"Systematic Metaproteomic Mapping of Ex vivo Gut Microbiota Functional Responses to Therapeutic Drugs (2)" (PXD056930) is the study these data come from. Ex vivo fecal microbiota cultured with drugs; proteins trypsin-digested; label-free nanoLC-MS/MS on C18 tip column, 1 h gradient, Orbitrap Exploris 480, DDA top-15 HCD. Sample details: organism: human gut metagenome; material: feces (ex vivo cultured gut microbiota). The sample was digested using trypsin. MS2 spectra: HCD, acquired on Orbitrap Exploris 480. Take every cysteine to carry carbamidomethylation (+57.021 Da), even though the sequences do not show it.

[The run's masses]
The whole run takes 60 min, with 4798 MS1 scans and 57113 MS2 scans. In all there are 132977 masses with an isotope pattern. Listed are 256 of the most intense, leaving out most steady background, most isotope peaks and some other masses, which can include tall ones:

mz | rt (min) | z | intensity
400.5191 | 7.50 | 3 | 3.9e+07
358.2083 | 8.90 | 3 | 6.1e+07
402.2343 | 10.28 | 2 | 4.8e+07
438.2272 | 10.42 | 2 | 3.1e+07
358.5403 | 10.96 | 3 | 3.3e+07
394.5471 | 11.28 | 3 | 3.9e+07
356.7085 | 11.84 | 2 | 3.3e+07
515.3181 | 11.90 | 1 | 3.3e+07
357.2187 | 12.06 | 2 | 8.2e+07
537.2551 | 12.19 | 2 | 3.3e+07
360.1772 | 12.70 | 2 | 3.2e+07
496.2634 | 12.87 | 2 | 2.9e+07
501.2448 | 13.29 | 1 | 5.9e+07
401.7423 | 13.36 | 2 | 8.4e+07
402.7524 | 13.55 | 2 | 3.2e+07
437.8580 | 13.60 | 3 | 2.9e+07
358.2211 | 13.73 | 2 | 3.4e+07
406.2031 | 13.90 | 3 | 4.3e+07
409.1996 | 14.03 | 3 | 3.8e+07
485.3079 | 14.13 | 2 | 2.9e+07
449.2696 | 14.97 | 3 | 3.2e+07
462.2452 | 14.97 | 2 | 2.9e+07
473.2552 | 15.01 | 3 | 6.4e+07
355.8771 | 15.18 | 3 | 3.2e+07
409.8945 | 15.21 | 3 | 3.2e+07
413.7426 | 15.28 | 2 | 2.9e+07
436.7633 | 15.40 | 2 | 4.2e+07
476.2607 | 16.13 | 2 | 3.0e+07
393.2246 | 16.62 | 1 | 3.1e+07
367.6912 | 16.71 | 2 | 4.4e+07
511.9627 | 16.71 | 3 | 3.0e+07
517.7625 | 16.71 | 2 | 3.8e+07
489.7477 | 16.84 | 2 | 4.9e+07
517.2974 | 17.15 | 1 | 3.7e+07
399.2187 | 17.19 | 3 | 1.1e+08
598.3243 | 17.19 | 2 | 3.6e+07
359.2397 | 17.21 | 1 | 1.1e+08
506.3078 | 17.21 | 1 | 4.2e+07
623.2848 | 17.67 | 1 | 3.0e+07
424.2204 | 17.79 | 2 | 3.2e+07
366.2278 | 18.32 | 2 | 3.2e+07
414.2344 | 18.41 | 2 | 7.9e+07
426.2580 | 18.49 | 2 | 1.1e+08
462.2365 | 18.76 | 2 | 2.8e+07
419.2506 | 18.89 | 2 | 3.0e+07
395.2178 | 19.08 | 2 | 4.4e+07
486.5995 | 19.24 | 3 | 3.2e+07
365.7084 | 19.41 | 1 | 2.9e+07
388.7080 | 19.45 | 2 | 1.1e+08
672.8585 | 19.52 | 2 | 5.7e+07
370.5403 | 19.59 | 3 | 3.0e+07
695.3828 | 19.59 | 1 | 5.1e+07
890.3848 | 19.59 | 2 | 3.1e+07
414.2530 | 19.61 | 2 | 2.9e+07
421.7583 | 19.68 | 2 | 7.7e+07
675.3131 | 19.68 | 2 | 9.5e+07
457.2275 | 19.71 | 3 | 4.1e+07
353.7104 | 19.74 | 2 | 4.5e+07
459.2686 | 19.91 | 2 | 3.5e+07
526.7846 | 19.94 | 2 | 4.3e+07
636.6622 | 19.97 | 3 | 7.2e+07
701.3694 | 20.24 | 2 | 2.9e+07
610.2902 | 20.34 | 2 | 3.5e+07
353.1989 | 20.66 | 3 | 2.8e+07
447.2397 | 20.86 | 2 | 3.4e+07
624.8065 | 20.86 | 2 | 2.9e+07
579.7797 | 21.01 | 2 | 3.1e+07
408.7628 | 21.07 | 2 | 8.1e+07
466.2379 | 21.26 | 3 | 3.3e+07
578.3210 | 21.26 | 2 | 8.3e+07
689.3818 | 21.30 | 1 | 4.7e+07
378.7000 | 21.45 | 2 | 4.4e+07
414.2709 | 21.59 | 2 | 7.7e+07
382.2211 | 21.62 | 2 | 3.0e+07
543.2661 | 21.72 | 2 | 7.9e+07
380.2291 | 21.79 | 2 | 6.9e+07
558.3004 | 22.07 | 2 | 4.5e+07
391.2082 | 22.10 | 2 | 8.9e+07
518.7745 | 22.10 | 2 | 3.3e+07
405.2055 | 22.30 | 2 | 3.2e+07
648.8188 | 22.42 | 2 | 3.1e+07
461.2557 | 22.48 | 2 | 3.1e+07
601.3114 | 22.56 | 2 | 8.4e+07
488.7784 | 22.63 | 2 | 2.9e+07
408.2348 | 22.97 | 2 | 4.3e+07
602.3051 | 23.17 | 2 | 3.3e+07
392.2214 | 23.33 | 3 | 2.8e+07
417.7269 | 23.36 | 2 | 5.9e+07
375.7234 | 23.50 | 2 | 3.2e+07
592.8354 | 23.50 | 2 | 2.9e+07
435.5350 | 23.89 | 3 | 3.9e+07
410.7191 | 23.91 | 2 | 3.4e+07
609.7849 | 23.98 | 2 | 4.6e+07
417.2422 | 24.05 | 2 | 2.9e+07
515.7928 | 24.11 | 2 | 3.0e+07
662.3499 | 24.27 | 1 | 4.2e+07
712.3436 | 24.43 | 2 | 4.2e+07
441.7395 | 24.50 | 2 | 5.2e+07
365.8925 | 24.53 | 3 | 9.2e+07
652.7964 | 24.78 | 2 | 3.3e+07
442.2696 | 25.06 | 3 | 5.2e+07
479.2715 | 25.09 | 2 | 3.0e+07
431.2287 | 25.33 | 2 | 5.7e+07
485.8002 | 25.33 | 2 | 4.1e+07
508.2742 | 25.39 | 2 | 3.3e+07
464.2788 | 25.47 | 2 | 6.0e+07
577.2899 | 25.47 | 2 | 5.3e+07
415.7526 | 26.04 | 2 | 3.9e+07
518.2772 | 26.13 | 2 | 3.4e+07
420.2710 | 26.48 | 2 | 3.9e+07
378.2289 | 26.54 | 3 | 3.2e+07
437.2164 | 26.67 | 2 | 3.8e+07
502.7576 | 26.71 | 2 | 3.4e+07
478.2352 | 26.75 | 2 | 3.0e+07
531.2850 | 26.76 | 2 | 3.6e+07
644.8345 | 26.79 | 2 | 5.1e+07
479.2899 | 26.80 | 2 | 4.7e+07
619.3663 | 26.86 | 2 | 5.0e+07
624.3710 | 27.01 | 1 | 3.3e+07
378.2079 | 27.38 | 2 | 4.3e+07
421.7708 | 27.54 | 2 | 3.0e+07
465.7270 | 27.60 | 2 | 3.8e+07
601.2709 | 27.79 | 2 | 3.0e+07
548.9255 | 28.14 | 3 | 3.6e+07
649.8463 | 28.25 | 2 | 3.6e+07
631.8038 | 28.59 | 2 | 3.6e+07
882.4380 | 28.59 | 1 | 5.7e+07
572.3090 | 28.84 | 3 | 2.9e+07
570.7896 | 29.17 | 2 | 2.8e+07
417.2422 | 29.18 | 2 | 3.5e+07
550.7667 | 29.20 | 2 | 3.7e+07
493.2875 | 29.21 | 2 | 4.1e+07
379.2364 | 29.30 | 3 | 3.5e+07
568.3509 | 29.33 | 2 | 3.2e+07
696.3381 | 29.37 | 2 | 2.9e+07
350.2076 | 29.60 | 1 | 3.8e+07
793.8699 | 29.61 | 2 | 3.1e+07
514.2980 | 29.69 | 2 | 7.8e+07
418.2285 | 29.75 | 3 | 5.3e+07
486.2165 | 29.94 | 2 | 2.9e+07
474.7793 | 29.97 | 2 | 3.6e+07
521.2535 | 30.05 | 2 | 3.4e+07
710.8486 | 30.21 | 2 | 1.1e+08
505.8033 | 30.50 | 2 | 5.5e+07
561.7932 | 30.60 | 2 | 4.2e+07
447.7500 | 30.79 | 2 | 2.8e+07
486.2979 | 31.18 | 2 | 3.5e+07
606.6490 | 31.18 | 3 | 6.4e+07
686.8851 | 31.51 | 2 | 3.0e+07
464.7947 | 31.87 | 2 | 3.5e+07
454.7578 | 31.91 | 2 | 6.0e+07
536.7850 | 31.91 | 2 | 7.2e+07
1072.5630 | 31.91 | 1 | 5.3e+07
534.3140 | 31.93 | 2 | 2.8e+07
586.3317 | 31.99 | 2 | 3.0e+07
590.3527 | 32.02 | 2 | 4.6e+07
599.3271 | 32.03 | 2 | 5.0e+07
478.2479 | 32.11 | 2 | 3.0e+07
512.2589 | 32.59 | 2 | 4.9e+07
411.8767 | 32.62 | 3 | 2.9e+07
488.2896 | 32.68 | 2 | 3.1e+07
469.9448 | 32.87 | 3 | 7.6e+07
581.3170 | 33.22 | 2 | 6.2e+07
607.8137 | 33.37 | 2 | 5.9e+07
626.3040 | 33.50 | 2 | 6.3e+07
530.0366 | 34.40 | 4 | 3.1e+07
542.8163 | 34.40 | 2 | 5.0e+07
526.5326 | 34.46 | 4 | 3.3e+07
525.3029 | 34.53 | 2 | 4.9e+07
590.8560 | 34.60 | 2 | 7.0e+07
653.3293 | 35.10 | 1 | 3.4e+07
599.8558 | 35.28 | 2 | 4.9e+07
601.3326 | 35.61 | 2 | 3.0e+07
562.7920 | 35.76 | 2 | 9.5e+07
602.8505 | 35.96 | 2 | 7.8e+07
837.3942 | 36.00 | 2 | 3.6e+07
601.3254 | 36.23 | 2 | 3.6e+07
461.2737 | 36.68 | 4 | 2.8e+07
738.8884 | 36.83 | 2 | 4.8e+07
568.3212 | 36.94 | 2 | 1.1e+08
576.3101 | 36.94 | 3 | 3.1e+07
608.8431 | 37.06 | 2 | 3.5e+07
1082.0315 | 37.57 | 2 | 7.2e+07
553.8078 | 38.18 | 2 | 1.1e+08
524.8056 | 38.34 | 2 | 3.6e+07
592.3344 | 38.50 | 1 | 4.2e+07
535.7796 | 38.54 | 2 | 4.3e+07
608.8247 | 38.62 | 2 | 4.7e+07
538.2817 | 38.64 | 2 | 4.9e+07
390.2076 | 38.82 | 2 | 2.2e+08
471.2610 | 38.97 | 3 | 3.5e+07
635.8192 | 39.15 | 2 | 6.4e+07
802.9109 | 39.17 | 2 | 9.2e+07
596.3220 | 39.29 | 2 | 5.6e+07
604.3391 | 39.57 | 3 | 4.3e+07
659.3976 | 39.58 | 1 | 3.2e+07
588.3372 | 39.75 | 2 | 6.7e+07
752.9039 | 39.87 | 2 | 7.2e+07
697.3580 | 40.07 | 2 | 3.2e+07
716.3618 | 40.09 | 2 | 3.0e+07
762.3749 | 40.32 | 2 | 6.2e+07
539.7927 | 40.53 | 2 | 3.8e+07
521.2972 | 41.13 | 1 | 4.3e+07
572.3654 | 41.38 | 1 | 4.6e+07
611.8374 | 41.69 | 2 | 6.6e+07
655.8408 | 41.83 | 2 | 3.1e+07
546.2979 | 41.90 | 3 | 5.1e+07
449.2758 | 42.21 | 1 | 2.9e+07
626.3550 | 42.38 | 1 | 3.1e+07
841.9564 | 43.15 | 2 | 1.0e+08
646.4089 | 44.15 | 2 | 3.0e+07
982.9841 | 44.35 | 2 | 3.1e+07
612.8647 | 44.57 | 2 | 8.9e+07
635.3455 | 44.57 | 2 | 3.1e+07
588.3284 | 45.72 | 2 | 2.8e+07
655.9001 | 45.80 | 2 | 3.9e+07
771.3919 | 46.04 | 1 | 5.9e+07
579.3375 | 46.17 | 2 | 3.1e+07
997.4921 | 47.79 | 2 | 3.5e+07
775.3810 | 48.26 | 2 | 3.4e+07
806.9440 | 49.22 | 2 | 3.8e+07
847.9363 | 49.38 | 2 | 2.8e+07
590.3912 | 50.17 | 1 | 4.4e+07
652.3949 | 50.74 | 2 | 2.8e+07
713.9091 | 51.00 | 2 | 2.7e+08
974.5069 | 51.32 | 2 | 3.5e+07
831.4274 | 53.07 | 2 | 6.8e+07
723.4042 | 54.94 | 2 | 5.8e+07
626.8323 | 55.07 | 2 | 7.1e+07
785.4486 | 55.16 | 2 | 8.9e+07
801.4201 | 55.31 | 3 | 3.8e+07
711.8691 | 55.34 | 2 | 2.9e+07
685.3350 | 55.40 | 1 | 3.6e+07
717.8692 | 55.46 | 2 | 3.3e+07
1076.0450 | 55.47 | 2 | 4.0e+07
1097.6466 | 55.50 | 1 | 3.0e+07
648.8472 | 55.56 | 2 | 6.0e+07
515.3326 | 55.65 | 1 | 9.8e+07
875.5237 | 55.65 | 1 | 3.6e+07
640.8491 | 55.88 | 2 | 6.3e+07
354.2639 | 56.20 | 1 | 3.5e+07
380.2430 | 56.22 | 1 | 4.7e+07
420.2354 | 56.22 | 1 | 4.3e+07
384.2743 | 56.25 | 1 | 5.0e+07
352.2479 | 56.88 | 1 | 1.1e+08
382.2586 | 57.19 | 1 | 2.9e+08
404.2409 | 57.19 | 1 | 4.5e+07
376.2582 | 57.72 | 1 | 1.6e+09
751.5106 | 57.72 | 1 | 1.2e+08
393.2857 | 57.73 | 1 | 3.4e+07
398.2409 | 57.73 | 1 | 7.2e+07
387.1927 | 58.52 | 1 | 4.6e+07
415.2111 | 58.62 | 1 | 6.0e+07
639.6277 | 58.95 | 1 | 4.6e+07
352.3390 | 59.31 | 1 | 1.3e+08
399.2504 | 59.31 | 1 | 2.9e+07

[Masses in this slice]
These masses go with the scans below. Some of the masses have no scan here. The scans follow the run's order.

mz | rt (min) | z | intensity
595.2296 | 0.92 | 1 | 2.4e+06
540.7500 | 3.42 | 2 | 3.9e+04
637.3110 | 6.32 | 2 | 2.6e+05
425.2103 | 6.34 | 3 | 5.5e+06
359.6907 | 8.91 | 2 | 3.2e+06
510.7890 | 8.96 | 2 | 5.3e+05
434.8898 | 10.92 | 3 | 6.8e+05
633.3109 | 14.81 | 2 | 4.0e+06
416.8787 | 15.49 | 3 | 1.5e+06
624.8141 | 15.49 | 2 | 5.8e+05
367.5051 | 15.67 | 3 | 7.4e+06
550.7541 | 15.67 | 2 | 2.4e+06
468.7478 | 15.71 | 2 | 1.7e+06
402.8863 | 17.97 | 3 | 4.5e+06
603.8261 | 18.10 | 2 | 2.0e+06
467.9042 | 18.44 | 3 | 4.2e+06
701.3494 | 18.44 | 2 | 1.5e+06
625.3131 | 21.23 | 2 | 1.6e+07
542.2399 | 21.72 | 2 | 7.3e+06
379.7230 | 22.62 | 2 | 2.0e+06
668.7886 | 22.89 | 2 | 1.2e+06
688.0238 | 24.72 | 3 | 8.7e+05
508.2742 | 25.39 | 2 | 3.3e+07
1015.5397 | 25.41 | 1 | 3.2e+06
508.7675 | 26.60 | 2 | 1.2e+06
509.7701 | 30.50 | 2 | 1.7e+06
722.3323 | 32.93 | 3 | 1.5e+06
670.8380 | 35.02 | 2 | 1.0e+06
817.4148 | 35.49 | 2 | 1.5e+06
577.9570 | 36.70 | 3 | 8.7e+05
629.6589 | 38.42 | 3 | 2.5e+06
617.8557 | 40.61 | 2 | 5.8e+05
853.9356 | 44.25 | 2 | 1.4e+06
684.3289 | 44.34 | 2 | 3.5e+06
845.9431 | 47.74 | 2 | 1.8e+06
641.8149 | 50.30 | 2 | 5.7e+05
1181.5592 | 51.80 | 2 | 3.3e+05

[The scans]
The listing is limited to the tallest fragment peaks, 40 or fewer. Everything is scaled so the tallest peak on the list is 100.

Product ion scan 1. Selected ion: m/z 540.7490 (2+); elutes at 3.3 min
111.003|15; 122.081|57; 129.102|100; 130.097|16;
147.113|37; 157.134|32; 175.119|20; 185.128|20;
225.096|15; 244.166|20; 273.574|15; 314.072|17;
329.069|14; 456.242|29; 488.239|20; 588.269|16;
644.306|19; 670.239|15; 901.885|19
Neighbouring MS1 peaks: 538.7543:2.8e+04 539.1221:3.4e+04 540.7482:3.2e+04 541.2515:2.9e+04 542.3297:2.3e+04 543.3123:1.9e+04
Fragment annotation: nothing assigned
Shortlist: not identified

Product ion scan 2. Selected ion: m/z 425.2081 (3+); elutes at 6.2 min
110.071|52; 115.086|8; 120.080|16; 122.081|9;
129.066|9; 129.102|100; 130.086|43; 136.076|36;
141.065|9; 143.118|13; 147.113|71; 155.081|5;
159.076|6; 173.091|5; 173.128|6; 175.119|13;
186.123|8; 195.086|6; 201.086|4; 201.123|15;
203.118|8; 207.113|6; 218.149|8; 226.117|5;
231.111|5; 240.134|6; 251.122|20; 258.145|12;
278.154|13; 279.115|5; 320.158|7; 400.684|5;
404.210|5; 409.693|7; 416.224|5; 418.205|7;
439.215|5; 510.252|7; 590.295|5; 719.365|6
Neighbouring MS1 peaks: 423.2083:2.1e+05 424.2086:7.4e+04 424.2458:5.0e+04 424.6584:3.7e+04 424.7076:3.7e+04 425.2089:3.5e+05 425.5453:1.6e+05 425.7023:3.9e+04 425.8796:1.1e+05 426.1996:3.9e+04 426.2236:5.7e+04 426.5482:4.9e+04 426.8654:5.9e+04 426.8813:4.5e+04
Fragment annotation:
147.113 y1
439.215 y3
510.252 y4
195.086 b2
418.205 b8^2+
129.102 y1-H2O
130.086 y1-NH3
258.145 y2-H2O
409.693 b8-NH3^2+
173.091 int EA-CO
186.123 int GK
201.086 int EA
110.071 imm H
136.076 imm Y
Shortlist:
1. HGKTPNEAYEK: confident, 99%

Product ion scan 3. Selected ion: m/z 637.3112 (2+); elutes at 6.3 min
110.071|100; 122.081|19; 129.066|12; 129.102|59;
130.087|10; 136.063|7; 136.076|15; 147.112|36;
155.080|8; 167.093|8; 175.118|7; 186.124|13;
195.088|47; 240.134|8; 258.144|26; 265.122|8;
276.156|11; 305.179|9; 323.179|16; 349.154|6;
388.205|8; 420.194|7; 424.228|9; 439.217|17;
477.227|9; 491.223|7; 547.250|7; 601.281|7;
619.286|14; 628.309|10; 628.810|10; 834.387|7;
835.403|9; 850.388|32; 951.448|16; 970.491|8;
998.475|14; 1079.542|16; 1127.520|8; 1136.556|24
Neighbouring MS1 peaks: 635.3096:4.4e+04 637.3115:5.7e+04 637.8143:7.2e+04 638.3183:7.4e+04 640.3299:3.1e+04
The same neutral mass as scan 2, at another charge and at about the same time. Shared peaks include scan 2's b2, y1 and y3.
Fragment annotation:
147.112 y1
276.156 y2
439.217 y3
850.388 y7
951.448 y8
1079.542 y9
1136.556 y10
195.088 b2
323.179 b3
424.228 b4
835.403 b8
998.475 b9
1127.520 b10
129.102 y1-H2O
130.087 y1-NH3
258.144 y2-H2O
491.223 b9-NH3^2+
167.093 a2
628.309 p-H2O^2+
628.810 p-NH3^2+
186.124 int GK
110.071 imm H
136.076 imm Y
Shortlist:
1. HGKTPNEAYEK: confident, 99%

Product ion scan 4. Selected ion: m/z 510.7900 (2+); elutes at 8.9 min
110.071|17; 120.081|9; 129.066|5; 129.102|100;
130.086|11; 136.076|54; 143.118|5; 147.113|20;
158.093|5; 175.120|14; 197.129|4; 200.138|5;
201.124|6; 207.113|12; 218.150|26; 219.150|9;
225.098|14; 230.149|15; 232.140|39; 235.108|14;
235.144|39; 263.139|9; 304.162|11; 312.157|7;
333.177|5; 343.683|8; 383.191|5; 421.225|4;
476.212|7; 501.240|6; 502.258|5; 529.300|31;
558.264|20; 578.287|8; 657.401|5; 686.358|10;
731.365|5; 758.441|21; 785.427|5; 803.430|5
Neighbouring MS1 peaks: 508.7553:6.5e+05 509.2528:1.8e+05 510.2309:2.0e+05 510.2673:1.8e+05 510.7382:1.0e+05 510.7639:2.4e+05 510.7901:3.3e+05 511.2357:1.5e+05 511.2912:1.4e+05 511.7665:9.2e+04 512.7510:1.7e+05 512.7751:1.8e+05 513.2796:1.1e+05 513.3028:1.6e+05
Fragment annotation:
147.113 y1
218.150 y2
333.177 y3
529.300 y5
758.441 y7
263.139 b2
803.430 b7
129.102 y1-H2O
130.086 y1-NH3
200.138 y2-H2O
201.124 y2-NH3
785.427 b7-H2O
235.144 a2
312.157 int PVD
383.191 int PVDA
136.076 imm Y
Shortlist:
1. YVTKPVDAK: confident, 99%

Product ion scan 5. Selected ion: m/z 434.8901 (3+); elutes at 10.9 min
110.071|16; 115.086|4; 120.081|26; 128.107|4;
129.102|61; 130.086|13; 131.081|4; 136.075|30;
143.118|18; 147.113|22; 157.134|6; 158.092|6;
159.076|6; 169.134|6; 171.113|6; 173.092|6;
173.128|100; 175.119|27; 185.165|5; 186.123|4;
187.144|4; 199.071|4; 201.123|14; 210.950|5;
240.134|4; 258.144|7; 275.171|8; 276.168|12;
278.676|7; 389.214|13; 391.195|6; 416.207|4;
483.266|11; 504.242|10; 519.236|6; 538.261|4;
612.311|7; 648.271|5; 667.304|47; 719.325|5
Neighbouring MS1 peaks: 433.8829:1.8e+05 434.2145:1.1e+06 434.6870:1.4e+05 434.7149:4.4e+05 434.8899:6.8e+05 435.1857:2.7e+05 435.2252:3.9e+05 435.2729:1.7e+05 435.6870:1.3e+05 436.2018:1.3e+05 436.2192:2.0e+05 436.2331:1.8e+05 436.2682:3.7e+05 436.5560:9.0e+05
Fragment annotation:
147.113 y1
275.171 y2
519.236 y4
648.271 y5
719.325 y6
171.113 b2
129.102 y1-H2O
130.086 y1-NH3
258.144 y2-NH3
143.118 a2
Shortlist:
1. AVKDGLAEDEQK: fairly confident, 95%

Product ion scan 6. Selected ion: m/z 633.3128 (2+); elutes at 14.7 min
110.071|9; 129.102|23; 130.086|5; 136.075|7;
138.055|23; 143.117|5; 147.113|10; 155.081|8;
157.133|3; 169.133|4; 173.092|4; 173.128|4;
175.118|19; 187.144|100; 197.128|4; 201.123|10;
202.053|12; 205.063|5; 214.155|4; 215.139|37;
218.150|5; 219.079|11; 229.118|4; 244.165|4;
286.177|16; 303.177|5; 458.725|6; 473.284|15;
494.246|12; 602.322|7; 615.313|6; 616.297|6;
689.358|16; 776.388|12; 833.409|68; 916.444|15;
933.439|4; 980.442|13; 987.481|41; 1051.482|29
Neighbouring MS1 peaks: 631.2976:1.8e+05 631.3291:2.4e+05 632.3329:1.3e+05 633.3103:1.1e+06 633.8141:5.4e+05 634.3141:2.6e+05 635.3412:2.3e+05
Fragment annotation:
175.118 y1
303.177 y2
473.284 y4
602.322 y5
689.358 y6
776.388 y7
833.409 y8
980.442 y9
1051.482 y10
215.139 b2
286.177 b3
916.444 y9-CH4SO
987.481 y10-CH4SO
197.128 b2-H2O
187.144 a2
205.063 int M[Oxidation]G
219.079 int AM[Oxidation]
Shortlist:
1. TIAM[Oxidation]GSSEGLQR: confident, 99%

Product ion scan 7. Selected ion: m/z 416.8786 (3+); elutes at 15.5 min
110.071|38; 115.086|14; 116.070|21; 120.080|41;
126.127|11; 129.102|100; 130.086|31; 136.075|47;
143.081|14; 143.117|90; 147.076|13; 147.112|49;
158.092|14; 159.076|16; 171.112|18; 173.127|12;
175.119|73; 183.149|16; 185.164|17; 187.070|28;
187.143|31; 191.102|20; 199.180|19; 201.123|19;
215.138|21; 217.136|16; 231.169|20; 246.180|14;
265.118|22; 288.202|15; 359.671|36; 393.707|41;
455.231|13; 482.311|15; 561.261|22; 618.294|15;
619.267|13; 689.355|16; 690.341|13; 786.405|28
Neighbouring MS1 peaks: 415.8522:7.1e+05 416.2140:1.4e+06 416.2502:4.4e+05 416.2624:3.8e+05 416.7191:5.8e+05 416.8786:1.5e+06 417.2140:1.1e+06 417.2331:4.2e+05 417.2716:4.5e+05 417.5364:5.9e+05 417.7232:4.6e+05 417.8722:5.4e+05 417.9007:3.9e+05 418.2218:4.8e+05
Fragment annotation:
175.119 y1
561.261 y4
689.355 y5
786.405 y6
393.707 y6^2+
171.112 b2
158.092 y1-NH3
143.117 a2
136.075 imm Y
Shortlist:
1. GIEYPKEQER: confident, 99%

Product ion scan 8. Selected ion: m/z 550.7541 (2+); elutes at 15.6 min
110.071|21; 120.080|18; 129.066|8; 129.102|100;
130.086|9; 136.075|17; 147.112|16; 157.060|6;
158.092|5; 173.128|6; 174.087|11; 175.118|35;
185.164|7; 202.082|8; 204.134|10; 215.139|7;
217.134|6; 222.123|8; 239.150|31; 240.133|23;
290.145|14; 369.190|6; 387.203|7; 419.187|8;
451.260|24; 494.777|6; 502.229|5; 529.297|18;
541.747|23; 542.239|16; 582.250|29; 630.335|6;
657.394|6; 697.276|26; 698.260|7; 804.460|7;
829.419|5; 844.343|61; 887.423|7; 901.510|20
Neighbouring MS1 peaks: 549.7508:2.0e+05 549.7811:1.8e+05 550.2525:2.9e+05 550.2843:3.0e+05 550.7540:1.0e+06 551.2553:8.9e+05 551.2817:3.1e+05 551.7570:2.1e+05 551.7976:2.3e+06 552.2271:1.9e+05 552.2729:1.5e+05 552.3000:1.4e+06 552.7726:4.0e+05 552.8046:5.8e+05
Fragment annotation:
175.118 y1
290.145 y2
419.187 y3
582.250 y4
697.276 y5
844.343 y6
158.092 y1-NH3
239.150 b2-H2O
240.133 b2-NH3
387.203 b3-NH3
502.229 b4-NH3
541.747 p-H2O^2+
542.239 p-NH3^2+
120.080 imm F
136.075 imm Y
Shortlist:
1. QKFDYEDR: confident, 98%

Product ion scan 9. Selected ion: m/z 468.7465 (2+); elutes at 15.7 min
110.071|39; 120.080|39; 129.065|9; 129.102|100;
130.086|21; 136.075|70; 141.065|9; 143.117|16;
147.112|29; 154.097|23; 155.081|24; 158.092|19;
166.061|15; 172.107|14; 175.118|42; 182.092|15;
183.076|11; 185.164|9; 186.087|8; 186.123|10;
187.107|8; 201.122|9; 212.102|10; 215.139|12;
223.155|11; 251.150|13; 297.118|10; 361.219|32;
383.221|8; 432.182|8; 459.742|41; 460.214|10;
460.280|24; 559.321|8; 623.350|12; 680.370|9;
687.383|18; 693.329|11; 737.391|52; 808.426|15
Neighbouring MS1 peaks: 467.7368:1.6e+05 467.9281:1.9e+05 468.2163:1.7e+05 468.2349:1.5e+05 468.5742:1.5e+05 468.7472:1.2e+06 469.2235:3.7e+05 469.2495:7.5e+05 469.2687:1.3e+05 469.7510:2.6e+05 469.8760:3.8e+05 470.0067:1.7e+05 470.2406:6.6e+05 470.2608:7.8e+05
Fragment annotation:
175.118 y1
361.219 y3
460.280 y4
623.350 y5
680.370 y6
737.391 y7
808.426 y8
158.092 y1-NH3
182.092 b2-H2O
183.076 b2-NH3
297.118 b4-NH3
172.107 a2
459.742 p-H2O^2+
129.065 int AG
186.087 int AGG
187.107 int VS
136.075 imm Y
Shortlist:
1. QAGGYVSVR: confident, 99%

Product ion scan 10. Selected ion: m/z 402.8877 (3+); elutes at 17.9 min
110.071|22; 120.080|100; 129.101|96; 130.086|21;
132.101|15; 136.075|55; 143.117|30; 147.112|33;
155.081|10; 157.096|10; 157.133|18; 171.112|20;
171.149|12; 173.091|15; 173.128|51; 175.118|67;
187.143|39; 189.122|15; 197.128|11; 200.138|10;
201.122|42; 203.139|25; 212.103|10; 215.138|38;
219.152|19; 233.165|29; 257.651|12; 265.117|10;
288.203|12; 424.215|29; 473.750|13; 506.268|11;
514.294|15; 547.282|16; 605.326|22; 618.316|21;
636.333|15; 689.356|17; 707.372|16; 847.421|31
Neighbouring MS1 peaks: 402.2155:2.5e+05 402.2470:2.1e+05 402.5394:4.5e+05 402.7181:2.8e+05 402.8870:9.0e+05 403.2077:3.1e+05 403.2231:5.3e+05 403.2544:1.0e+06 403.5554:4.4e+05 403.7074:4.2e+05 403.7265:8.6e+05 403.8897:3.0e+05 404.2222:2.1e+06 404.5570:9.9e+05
Fragment annotation:
175.118 y1
547.282 y4
618.316 y5
689.356 y6
847.421 y8
424.215 y8^2+
473.750 y9^2+
233.165 a2
120.080 imm F
Shortlist:
1. LFVGTAAKEDR: confident, 99%

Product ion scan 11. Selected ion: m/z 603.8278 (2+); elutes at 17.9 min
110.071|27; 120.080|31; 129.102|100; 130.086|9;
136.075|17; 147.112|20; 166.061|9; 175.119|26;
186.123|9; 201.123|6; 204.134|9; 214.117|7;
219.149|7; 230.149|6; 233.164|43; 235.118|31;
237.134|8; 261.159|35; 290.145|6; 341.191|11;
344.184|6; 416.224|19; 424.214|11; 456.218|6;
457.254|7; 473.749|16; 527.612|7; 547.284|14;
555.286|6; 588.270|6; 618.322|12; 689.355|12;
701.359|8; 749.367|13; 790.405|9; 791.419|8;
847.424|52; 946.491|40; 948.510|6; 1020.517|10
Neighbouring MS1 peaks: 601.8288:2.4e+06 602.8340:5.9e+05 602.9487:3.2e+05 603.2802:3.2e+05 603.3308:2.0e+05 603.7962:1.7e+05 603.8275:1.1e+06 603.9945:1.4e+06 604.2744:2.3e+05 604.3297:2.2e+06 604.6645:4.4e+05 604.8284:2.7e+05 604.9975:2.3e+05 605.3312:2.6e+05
Same neutral mass as scan 10, at another charge and at about the same time. Shared peaks include that scan's y1, y4, y5, y6, y8, y8^2+ and y9^2+.
Fragment annotation:
175.119 y1
290.145 y2
547.284 y4
618.322 y5
689.355 y6
790.405 y7
847.424 y8
424.214 y8^2+
946.491 y9
473.749 y9^2+
261.159 b2
233.164 a2
120.080 imm F
Shortlist:
1. LFVGTAAKEDR: confident, 99%
Looks chimeric with: TKPHVNIGTIGHVDHGK, charge 3, m/z 604.00; its peaks: y1 147.112, y2 204.134, b2 230.149, y3 341.191, y4 456.218, y5 555.286, y7 749.367, y10 1020.517

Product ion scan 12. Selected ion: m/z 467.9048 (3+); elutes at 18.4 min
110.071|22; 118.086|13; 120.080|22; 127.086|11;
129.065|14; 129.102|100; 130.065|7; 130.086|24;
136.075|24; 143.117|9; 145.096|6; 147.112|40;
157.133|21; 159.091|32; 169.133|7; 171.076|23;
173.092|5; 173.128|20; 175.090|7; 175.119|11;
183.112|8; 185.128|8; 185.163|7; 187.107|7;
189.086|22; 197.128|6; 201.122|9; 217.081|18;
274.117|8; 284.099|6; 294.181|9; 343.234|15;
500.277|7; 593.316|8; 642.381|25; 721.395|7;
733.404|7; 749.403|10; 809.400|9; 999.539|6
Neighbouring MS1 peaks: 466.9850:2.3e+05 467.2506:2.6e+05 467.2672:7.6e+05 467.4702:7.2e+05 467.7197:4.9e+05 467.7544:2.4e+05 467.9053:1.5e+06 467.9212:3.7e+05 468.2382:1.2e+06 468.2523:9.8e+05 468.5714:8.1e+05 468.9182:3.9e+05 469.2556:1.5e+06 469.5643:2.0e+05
Fragment annotation:
147.112 y1
343.234 y3
642.381 y6
999.539 y9
500.277 y9^2+
593.316 y10^2+
217.081 b2
129.102 y1-H2O
130.086 y1-NH3
189.086 a2
159.091 imm W
Shortlist:
1. TDWNDKPTTPVK: fairly confident, 90%

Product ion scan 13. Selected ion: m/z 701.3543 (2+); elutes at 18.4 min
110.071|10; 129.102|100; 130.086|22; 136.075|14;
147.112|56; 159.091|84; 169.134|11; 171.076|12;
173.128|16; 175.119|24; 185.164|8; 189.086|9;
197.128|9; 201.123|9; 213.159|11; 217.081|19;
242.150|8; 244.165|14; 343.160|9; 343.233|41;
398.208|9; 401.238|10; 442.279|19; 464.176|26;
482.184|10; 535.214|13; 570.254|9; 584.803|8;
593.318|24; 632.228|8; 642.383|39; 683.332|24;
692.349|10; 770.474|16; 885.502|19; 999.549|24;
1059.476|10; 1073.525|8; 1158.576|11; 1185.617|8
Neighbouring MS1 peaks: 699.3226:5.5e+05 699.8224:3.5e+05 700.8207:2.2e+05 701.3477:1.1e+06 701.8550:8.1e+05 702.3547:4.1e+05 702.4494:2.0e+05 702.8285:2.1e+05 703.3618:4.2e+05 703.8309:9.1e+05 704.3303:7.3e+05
The same neutral mass as scan 12, in a different charge state and at about the same time. Recurring here: scan 12's b2, y1, y3, y6, y9 and y10^2+.
Fragment annotation:
147.112 y1
343.233 y3
642.383 y6
770.474 y7
885.502 y8
999.549 y9
1185.617 y10
593.318 y10^2+
217.081 b2
632.228 b5
1059.476 b9
129.102 y1-H2O
130.086 y1-NH3
584.803 y10-NH3^2+
570.254 b10-NH3^2+
189.086 a2
692.349 p-H2O^2+
169.134 int PV-CO
197.128 int PV
159.091 imm W
Shortlist:
1. TDWNDKPTTPVK: confident, 99%

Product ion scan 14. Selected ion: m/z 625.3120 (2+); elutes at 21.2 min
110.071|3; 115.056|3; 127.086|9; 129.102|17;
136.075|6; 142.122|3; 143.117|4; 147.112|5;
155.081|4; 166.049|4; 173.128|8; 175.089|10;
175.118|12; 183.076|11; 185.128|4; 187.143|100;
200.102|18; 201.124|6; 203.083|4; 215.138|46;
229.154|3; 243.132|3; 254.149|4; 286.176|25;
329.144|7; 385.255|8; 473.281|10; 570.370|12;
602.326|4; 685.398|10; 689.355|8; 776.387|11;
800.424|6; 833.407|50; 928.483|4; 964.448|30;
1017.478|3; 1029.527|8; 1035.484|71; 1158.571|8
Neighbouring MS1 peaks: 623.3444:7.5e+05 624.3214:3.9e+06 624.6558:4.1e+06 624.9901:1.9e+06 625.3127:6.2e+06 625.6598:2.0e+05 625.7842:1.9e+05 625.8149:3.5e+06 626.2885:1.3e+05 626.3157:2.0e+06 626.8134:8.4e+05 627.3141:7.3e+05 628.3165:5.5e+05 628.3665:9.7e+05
Compared with scan 6, the neutral mass is about 16.00 Da lighter. The peaks in common include scan 6's b2, b3, y1, y4, y5, y6, y7 and y8. Shifted by that mass: scan 6's y9 to 964.448, y10 to 1035.484.
Fragment annotation:
175.118 y1
473.281 y4
602.326 y5
689.355 y6
776.387 y7
833.407 y8
964.448 y9
1035.484 y10
215.138 b2
286.176 b3
1017.478 y10-H2O
187.143 a2
175.089 int AM-CO
185.128 int IA
203.083 int AM
Shortlist:
1. TIAMGSSEGLQR: confident, 99%

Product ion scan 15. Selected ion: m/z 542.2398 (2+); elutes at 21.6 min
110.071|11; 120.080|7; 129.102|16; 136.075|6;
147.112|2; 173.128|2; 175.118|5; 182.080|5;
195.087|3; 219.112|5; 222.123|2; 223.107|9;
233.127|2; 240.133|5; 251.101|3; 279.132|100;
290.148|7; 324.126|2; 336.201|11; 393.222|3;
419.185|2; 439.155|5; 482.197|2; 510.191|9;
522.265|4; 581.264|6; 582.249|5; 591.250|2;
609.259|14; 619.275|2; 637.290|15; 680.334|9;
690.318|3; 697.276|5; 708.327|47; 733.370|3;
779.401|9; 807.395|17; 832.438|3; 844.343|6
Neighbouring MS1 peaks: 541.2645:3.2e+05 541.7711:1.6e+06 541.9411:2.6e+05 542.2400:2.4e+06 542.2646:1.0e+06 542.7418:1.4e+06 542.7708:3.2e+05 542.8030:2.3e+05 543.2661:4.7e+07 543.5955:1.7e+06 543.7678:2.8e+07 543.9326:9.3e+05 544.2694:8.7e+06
Against scan 8, this peptide measures about 17.03 Da lighter. The peaks in common include scan 8's y1, y2, y3, y4, y5 and y6.
Fragment annotation:
175.118 y1
290.148 y2
419.185 y3
582.249 y4
697.276 y5
844.343 y6
240.133 b2
222.123 b2-H2O
223.107 b2-NH3
120.080 imm F
136.075 imm Y
Shortlist:
1. [Gln->pyro-Glu]-QKFDYEDR: confident, 98%

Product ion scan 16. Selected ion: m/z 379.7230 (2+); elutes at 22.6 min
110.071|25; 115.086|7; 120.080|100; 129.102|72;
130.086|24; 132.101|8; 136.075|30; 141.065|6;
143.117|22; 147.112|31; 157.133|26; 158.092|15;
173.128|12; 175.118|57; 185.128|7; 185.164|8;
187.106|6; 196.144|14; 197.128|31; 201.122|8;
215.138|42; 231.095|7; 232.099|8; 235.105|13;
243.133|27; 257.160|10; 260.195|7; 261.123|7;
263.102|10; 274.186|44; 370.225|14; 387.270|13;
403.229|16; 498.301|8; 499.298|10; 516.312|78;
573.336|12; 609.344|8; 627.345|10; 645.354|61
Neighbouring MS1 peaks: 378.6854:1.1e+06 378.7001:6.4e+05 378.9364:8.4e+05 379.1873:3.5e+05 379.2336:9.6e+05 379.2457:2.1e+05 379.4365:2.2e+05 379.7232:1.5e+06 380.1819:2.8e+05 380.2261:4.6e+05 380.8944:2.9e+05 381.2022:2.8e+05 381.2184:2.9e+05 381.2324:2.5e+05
Fragment annotation:
147.112 y1
403.229 y5
516.312 y6
243.133 b2
129.102 y1-H2O
130.086 y1-NH3
187.106 y2-NH3
215.138 a2
Shortlist:
1. Q[Deamidated]LLAAGGK: tentative, 50%
2. LQ[Deamidated]LAAGGK: doubtful, 35%
3. LEQAGIK: doubtful, 10%

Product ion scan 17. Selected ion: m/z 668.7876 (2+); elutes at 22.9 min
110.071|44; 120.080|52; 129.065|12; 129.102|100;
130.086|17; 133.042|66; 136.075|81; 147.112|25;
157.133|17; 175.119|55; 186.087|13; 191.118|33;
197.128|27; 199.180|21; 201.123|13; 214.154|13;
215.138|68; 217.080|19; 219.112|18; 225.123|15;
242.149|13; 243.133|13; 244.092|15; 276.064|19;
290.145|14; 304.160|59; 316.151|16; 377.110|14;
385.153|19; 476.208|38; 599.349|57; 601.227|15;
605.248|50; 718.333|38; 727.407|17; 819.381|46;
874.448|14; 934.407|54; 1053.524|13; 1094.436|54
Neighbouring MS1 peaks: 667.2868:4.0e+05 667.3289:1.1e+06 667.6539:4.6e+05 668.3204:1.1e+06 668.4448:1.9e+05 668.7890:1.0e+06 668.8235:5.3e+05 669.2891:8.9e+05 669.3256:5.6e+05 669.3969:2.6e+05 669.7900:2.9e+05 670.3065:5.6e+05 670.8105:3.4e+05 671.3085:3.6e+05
Fragment annotation:
175.119 y1
304.160 y2
476.208 y4
605.248 y5
718.333 y6
819.381 y7
934.407 y8
1094.436 y9
243.133 b2
225.123 b2-H2O
385.153 b3-H2O
601.227 b5-H2O
215.138 a2
217.080 int DT
276.064 int CD
377.110 int CDT
133.042 imm C(cam)
Shortlist:
1. ELCDTLEGDER: confident, 99%

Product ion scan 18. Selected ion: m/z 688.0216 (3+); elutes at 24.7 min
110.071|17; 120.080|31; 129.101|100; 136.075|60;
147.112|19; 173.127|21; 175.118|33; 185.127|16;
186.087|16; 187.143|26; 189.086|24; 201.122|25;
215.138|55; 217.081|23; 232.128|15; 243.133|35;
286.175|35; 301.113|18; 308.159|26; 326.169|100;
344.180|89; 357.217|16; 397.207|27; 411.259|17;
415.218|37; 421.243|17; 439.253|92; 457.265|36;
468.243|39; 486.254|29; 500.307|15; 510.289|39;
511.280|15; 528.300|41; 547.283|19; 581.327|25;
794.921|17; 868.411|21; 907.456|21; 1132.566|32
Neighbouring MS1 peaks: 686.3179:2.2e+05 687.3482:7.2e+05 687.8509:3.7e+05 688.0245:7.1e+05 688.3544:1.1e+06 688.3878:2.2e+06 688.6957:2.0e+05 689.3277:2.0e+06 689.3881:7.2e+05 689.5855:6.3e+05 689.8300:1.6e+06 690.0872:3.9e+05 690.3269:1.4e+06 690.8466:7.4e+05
Fragment annotation:
175.118 y1
547.283 y5
907.456 y8
1132.566 y10
794.921 y14^2+
217.081 b2
189.086 a2
120.080 imm F
Shortlist:
1. SEGSIKAEKPQFNVGDTVR: fairly confident, 85%

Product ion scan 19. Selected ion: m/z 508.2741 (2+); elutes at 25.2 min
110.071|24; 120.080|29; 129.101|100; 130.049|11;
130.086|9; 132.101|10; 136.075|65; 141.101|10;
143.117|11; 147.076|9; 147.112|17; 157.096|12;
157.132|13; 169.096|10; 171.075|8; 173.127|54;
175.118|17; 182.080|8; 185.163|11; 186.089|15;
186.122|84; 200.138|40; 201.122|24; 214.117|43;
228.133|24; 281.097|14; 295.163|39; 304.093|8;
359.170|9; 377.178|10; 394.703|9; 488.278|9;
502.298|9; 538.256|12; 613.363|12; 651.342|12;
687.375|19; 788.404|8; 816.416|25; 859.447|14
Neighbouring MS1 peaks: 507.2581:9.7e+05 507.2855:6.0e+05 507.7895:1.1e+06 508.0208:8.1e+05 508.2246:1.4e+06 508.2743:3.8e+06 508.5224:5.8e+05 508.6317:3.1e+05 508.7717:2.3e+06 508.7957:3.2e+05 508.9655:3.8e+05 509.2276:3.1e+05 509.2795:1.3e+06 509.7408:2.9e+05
Fragment annotation:
147.112 y1
502.298 y5
859.447 y8
157.096 b2
130.086 y1-NH3
129.101 a2
Shortlist:
1. GVDELANAVK: fairly confident, 90%

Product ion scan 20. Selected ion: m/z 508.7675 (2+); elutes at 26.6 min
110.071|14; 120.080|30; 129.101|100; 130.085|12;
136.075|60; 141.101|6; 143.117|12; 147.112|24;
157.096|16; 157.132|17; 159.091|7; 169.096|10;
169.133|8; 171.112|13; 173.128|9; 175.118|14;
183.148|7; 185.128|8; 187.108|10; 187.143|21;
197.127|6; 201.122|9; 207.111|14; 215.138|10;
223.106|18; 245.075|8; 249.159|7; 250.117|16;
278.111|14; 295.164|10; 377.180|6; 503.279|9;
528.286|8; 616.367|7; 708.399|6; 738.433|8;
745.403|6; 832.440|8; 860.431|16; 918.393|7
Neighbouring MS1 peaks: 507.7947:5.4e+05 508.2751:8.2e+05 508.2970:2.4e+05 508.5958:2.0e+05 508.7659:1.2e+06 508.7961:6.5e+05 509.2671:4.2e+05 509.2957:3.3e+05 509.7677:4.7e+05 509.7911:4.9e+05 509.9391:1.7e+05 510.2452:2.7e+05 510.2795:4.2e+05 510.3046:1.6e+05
Compared with scan 19, this peptide measures about 0.99 Da heavier. Shared peaks include scan 19's b2 and y1. Moved by the same mass: that scan's y5 to 503.279, y8 to 860.431.
Fragment annotation:
147.112 y1
503.279 y5
616.367 y6
745.403 y7
860.431 y8
157.096 b2
130.085 y1-NH3
129.101 a2
Shortlist:
1. GVDELAN[Deamidated]AVK: fairly confident, 90%

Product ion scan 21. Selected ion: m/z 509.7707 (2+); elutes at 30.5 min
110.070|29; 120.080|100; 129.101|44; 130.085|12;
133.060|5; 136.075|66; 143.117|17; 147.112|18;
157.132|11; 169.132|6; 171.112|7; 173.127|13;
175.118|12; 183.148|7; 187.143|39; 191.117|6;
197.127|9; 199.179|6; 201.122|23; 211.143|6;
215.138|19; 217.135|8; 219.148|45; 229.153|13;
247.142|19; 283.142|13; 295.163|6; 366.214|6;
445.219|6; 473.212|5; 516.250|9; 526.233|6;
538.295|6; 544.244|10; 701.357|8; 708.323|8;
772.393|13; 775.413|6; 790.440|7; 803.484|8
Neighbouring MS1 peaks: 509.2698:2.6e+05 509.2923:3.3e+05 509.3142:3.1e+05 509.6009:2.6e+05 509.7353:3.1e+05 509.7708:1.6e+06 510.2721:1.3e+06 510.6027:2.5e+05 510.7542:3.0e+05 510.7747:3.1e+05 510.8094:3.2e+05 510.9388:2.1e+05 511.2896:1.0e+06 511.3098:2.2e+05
Fragment annotation:
229.153 y2
366.214 y3
538.295 y5
701.357 y6
772.393 y7
247.142 b2
211.143 y2-H2O
219.148 a2
473.212 int YATH
110.070 imm H
120.080 imm F
136.075 imm Y
Shortlist:
1. VFAYATHPI: fairly confident, 85%

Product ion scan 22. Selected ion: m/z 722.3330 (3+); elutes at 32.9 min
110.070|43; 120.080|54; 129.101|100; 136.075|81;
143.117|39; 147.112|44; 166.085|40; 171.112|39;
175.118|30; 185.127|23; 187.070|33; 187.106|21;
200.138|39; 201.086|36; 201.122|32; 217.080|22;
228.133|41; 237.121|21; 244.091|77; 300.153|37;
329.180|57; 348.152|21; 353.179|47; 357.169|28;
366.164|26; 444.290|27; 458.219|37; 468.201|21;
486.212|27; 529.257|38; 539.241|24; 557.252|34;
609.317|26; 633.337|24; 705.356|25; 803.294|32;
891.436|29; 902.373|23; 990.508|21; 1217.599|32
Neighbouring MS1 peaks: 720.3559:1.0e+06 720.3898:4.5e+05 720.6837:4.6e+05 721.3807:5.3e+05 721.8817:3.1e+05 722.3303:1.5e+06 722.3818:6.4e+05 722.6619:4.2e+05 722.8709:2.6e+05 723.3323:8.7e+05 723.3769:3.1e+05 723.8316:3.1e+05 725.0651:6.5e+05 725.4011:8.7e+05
Fragment annotation:
147.112 y1
633.337 y6
902.373 b8
129.101 y1-H2O
200.138 y2-H2O
201.122 y2-NH3
110.070 imm H
136.075 imm Y
Shortlist:
1. AHGYVCDVTDEDAVNAMVAK: tentative, 60%

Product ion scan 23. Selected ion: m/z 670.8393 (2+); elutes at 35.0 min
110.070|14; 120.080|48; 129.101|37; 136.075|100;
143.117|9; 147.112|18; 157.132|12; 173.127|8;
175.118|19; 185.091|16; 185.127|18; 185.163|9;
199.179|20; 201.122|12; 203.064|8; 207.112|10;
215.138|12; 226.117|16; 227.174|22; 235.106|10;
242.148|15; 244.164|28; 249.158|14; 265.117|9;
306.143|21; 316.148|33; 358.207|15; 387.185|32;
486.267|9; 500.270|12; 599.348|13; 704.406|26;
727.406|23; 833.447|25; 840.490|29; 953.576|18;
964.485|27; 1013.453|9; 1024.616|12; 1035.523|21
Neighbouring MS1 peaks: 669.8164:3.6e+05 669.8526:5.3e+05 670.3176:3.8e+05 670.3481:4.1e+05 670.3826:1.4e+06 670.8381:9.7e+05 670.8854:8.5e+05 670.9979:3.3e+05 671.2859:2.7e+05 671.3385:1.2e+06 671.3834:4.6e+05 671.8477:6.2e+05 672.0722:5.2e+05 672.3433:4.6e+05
Fragment annotation:
175.118 y1
704.406 y6
833.447 y7
964.485 y8
1035.523 y9
306.143 b3
136.075 imm Y
Shortlist:
1. AAYAMEGPVYLR: fairly confident, 90%
Looks chimeric with: SDIALIQIQNPK, charge 2, m/z 670.38; its peaks: y1 147.112, b2 203.064, y2 244.164, b3 316.148, y3 358.207, b4 387.185, y4 486.267, b5 500.270, y5 599.348, y6 727.406, y7 840.490, y8 953.576

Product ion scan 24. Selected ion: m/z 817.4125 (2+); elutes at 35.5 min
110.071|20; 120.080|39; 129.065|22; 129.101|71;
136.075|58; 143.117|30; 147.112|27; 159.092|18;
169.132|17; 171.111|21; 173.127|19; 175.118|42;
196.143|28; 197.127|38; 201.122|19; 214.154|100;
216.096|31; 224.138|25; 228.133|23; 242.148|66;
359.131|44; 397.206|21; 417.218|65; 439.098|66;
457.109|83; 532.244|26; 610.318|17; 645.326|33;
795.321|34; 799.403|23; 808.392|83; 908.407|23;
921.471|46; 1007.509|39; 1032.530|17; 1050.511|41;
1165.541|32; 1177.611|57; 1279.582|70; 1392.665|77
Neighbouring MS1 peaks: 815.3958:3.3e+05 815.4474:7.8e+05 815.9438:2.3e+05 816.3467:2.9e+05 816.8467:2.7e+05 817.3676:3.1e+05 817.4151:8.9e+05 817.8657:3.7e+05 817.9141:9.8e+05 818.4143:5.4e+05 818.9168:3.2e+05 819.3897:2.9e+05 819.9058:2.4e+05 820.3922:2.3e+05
Fragment annotation:
175.118 y1
417.218 y4
532.244 y5
645.326 y6
808.392 y7
921.471 y8
1050.511 y9
1165.541 y10
1279.582 y11
1392.665 y12
242.148 b2
224.138 b2-H2O
214.154 a2
228.133 int IN
136.075 imm Y
Shortlist:
1. QIINDELYLDGNAR: confident, 99%

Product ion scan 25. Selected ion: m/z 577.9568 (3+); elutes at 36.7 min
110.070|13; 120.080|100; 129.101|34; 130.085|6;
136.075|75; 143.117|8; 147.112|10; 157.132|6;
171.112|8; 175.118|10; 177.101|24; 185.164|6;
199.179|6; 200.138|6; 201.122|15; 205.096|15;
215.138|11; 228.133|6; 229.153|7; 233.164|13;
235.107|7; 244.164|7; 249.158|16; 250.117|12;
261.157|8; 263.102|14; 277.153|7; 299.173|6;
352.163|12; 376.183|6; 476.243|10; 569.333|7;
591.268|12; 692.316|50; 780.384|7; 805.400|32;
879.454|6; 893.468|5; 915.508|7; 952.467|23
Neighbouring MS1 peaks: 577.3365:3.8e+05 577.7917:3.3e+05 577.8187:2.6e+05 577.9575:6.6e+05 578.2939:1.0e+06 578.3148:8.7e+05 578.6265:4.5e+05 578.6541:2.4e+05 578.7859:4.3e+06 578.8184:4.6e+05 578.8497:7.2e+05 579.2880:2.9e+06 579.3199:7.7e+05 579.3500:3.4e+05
Fragment annotation:
147.112 y1
261.157 y2
376.183 y3
780.384 y6
893.468 y7
277.153 b2
952.467 b8
129.101 y1-H2O
130.085 y1-NH3
249.158 a2
200.138 int NL-CO
228.133 int NL
120.080 imm F
136.075 imm Y
Shortlist:
1. IYYDGNLLFD[Methyl]KDNK: doubtful, 20%
2. IYYDGNLLFDKENK: doubtful, 15%

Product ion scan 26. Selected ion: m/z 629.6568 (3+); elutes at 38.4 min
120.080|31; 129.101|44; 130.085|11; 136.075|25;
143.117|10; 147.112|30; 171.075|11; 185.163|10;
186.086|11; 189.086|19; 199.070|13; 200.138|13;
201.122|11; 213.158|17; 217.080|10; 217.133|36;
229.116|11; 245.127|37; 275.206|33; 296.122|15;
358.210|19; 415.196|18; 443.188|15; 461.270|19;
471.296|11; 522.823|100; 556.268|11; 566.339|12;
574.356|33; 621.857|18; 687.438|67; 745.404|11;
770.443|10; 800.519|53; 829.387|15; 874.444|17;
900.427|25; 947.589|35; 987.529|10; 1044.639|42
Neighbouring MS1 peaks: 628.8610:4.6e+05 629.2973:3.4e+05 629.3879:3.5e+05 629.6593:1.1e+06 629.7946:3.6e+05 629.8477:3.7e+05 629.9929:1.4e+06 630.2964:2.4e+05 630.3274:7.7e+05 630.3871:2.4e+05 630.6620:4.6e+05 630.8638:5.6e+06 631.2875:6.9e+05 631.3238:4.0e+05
Fragment annotation:
147.112 y1
745.404 y6
874.444 y7
987.529 y8
829.387 b7
415.196 b7^2+
900.427 b8
129.101 y1-H2O
130.085 y1-NH3
Shortlist:
1. SWDRVNAALENEEIIK: fairly confident, 90%

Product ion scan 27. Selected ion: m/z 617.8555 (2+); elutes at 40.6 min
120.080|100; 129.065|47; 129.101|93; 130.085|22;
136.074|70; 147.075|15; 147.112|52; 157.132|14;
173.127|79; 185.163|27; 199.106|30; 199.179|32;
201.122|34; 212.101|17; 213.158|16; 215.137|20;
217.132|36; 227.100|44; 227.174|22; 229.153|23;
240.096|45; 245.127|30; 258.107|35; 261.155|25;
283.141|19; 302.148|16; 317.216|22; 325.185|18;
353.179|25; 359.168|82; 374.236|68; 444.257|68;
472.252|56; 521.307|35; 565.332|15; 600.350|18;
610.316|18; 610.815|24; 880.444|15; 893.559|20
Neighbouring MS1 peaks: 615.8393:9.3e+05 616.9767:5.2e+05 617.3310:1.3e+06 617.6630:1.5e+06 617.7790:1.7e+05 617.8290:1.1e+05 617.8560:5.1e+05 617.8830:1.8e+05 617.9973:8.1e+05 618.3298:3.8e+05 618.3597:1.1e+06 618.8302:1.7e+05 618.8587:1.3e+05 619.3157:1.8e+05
Fragment annotation:
147.112 y1
317.216 y3
565.332 y5
201.122 b2
129.101 y1-H2O
130.085 y1-NH3
173.127 a2
120.080 imm F
Shortlist:
1. TVQEVLFTGIK: tentative, 50%

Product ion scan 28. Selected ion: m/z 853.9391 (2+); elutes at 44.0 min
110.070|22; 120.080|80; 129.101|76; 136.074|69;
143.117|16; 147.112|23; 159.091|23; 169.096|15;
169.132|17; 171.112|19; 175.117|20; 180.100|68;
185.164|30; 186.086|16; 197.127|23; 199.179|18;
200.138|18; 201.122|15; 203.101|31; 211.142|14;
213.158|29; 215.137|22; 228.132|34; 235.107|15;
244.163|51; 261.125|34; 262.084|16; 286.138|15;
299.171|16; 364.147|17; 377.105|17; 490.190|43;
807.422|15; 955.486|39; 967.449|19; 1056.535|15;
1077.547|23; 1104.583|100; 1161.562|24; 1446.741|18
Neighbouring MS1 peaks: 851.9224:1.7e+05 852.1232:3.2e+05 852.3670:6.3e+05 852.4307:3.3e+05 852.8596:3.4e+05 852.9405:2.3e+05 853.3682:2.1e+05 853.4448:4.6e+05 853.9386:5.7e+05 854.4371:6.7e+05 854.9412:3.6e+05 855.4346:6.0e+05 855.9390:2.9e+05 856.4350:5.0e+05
Fragment annotation:
147.112 y1
244.163 y2
807.422 y7
1104.583 y10
1446.741 y13
261.125 b2
490.190 b4
129.101 y1-H2O
197.127 b2-CH4SO
120.080 imm F
Shortlist:
1. LM[Oxidation]NDLPTVDLSTFPK: fairly confident, 90%

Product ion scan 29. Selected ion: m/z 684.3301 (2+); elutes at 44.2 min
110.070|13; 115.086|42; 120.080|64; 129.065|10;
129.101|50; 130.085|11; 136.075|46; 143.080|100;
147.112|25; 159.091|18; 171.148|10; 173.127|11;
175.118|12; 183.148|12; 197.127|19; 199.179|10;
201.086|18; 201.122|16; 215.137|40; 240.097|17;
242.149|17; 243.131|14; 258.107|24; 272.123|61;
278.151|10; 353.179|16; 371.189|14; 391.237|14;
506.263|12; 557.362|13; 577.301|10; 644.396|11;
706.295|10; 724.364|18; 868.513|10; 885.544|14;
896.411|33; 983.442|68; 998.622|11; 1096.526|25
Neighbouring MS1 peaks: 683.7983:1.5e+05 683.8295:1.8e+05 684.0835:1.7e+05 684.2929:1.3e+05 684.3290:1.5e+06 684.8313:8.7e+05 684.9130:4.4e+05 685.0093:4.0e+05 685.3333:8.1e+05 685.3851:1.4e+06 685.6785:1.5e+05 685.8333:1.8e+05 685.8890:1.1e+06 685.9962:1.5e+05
Fragment annotation:
147.112 y1
278.151 y2
391.237 y3
506.263 y4
577.301 y5
724.364 y6
896.411 y8
983.442 y9
1096.526 y10
143.080 b2
272.123 b3
129.101 y1-H2O
130.085 y1-NH3
115.086 a2
173.127 int LS-CO
201.086 int AE
201.122 int LS
215.137 int EL-CO
243.131 int EL
120.080 imm F
Shortlist:
1. AAELSGDFADLMK: confident, 99%

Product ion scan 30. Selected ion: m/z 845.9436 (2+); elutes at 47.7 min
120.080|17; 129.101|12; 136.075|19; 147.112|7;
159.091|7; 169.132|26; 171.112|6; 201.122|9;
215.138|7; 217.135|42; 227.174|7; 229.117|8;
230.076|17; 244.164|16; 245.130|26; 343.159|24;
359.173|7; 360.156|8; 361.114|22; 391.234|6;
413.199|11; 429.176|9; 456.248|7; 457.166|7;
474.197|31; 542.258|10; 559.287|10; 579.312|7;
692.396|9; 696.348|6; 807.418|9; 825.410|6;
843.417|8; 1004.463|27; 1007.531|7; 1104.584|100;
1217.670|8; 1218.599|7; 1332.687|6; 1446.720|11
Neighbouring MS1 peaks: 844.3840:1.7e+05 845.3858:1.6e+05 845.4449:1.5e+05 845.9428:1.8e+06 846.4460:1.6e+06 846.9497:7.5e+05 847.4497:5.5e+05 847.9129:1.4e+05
Compared with scan 28, this peptide measures about 15.99 Da lighter. The peaks in common include scan 28's y1, y2, y7, y10 and y13. Moved by the same mass: that scan's b2 to 245.130, b4 to 474.197.
Fragment annotation:
147.112 y1
244.164 y2
391.234 y3
579.312 y5
692.396 y6
807.418 y7
1007.531 y9
1104.584 y10
1217.670 y11
1332.687 y12
1446.720 y13
245.130 b2
359.173 b3
474.197 b4
129.101 y1-H2O
457.166 b4-NH3
217.135 a2
201.122 int TV
229.117 int DL
230.076 int ND
343.159 int NDL
361.114 int MND
413.199 int PTVD
120.080 imm F
Shortlist:
1. LMNDLPTVDLSTFPK: confident, 99%

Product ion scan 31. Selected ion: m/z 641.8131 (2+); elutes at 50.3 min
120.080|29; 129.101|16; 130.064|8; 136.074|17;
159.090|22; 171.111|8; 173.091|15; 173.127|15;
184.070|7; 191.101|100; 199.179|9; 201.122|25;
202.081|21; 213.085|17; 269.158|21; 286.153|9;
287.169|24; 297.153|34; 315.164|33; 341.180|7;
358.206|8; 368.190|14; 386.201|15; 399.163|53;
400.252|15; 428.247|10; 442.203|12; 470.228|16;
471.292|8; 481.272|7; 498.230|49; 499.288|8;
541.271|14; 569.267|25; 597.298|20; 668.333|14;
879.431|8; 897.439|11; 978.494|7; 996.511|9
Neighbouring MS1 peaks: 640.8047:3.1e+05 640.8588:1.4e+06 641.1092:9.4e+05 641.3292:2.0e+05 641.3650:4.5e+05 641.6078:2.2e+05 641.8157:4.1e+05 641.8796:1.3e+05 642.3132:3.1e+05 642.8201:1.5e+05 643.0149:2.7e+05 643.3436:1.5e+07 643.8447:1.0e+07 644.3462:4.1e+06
Fragment annotation: nothing assigned
Shortlist: unassigned

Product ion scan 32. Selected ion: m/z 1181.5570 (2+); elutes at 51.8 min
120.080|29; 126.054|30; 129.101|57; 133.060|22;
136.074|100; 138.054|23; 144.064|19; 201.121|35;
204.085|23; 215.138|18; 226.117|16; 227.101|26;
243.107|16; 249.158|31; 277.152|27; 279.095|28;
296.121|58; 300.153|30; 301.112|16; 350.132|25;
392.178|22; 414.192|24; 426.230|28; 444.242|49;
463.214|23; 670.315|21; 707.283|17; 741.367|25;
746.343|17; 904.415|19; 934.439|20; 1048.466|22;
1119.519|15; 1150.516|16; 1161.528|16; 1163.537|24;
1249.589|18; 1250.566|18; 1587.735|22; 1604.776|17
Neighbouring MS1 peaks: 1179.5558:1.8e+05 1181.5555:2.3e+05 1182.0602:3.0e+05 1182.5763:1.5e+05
Fragment annotation:
133.060 y1
296.121 y2
444.242 b4
934.439 b8
1150.516 b10
1249.589 b11
746.343 b13^2+
1604.776 b14
279.095 y2-NH3
392.178 y3-NH3
463.214 y4-NH3
426.230 b4-H2O
1587.735 b14-NH3
227.101 int PE
243.107 int NQ
249.158 int LY-CO
277.152 int LY
300.153 int DAL
350.132 int YDA
707.283 int PEYTTD
136.074 imm Y
Shortlist:
1. SDKLPEYTTDVNQLYDALYN: fairly confident, 90%

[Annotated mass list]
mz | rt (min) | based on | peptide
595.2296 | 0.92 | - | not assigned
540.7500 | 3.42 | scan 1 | not assigned
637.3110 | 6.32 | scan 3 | HGKTPNEAYEK
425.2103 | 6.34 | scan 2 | HGKTPNEAYEK
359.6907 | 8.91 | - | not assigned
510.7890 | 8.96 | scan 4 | YVTKPVDAK
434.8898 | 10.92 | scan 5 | AVKDGLAEDEQK
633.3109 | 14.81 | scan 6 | TIAM[Oxidation]GSSEGLQR
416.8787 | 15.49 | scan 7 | GIEYPKEQER
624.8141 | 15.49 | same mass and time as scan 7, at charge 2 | GIEYPKEQER
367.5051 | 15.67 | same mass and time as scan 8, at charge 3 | QKFDYEDR
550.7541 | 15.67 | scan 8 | QKFDYEDR
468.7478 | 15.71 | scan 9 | QAGGYVSVR
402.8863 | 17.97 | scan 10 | LFVGTAAKEDR
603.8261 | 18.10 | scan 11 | LFVGTAAKEDR
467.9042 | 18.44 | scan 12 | TDWNDKPTTPVK
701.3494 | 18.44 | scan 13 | TDWNDKPTTPVK
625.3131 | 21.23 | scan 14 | TIAMGSSEGLQR
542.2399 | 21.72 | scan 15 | [Gln->pyro-Glu]-QKFDYEDR
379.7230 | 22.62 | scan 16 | Q[Deamidated]LLAAGGK (uncertain)
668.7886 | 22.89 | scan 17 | ELCDTLEGDER
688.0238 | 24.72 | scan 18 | SEGSIKAEKPQFNVGDTVR
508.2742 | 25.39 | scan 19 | GVDELANAVK
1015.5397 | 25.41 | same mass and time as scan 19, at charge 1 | GVDELANAVK
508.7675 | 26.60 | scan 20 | GVDELAN[Deamidated]AVK
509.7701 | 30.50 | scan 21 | VFAYATHPI
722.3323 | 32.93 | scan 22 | AHGYVCDVTDEDAVNAMVAK (uncertain)
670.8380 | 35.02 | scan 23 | AAYAMEGPVYLR
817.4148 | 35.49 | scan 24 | QIINDELYLDGNAR
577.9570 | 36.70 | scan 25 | IYYDGNLLFD[Methyl]KDNK (only a guess)
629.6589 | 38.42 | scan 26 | SWDRVNAALENEEIIK
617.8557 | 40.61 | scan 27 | TVQEVLFTGIK (uncertain)
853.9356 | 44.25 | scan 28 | LM[Oxidation]NDLPTVDLSTFPK
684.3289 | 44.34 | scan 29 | AAELSGDFADLMK
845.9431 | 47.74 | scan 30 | LMNDLPTVDLSTFPK
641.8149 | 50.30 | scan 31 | not assigned
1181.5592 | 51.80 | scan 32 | SDKLPEYTTDVNQLYDALYN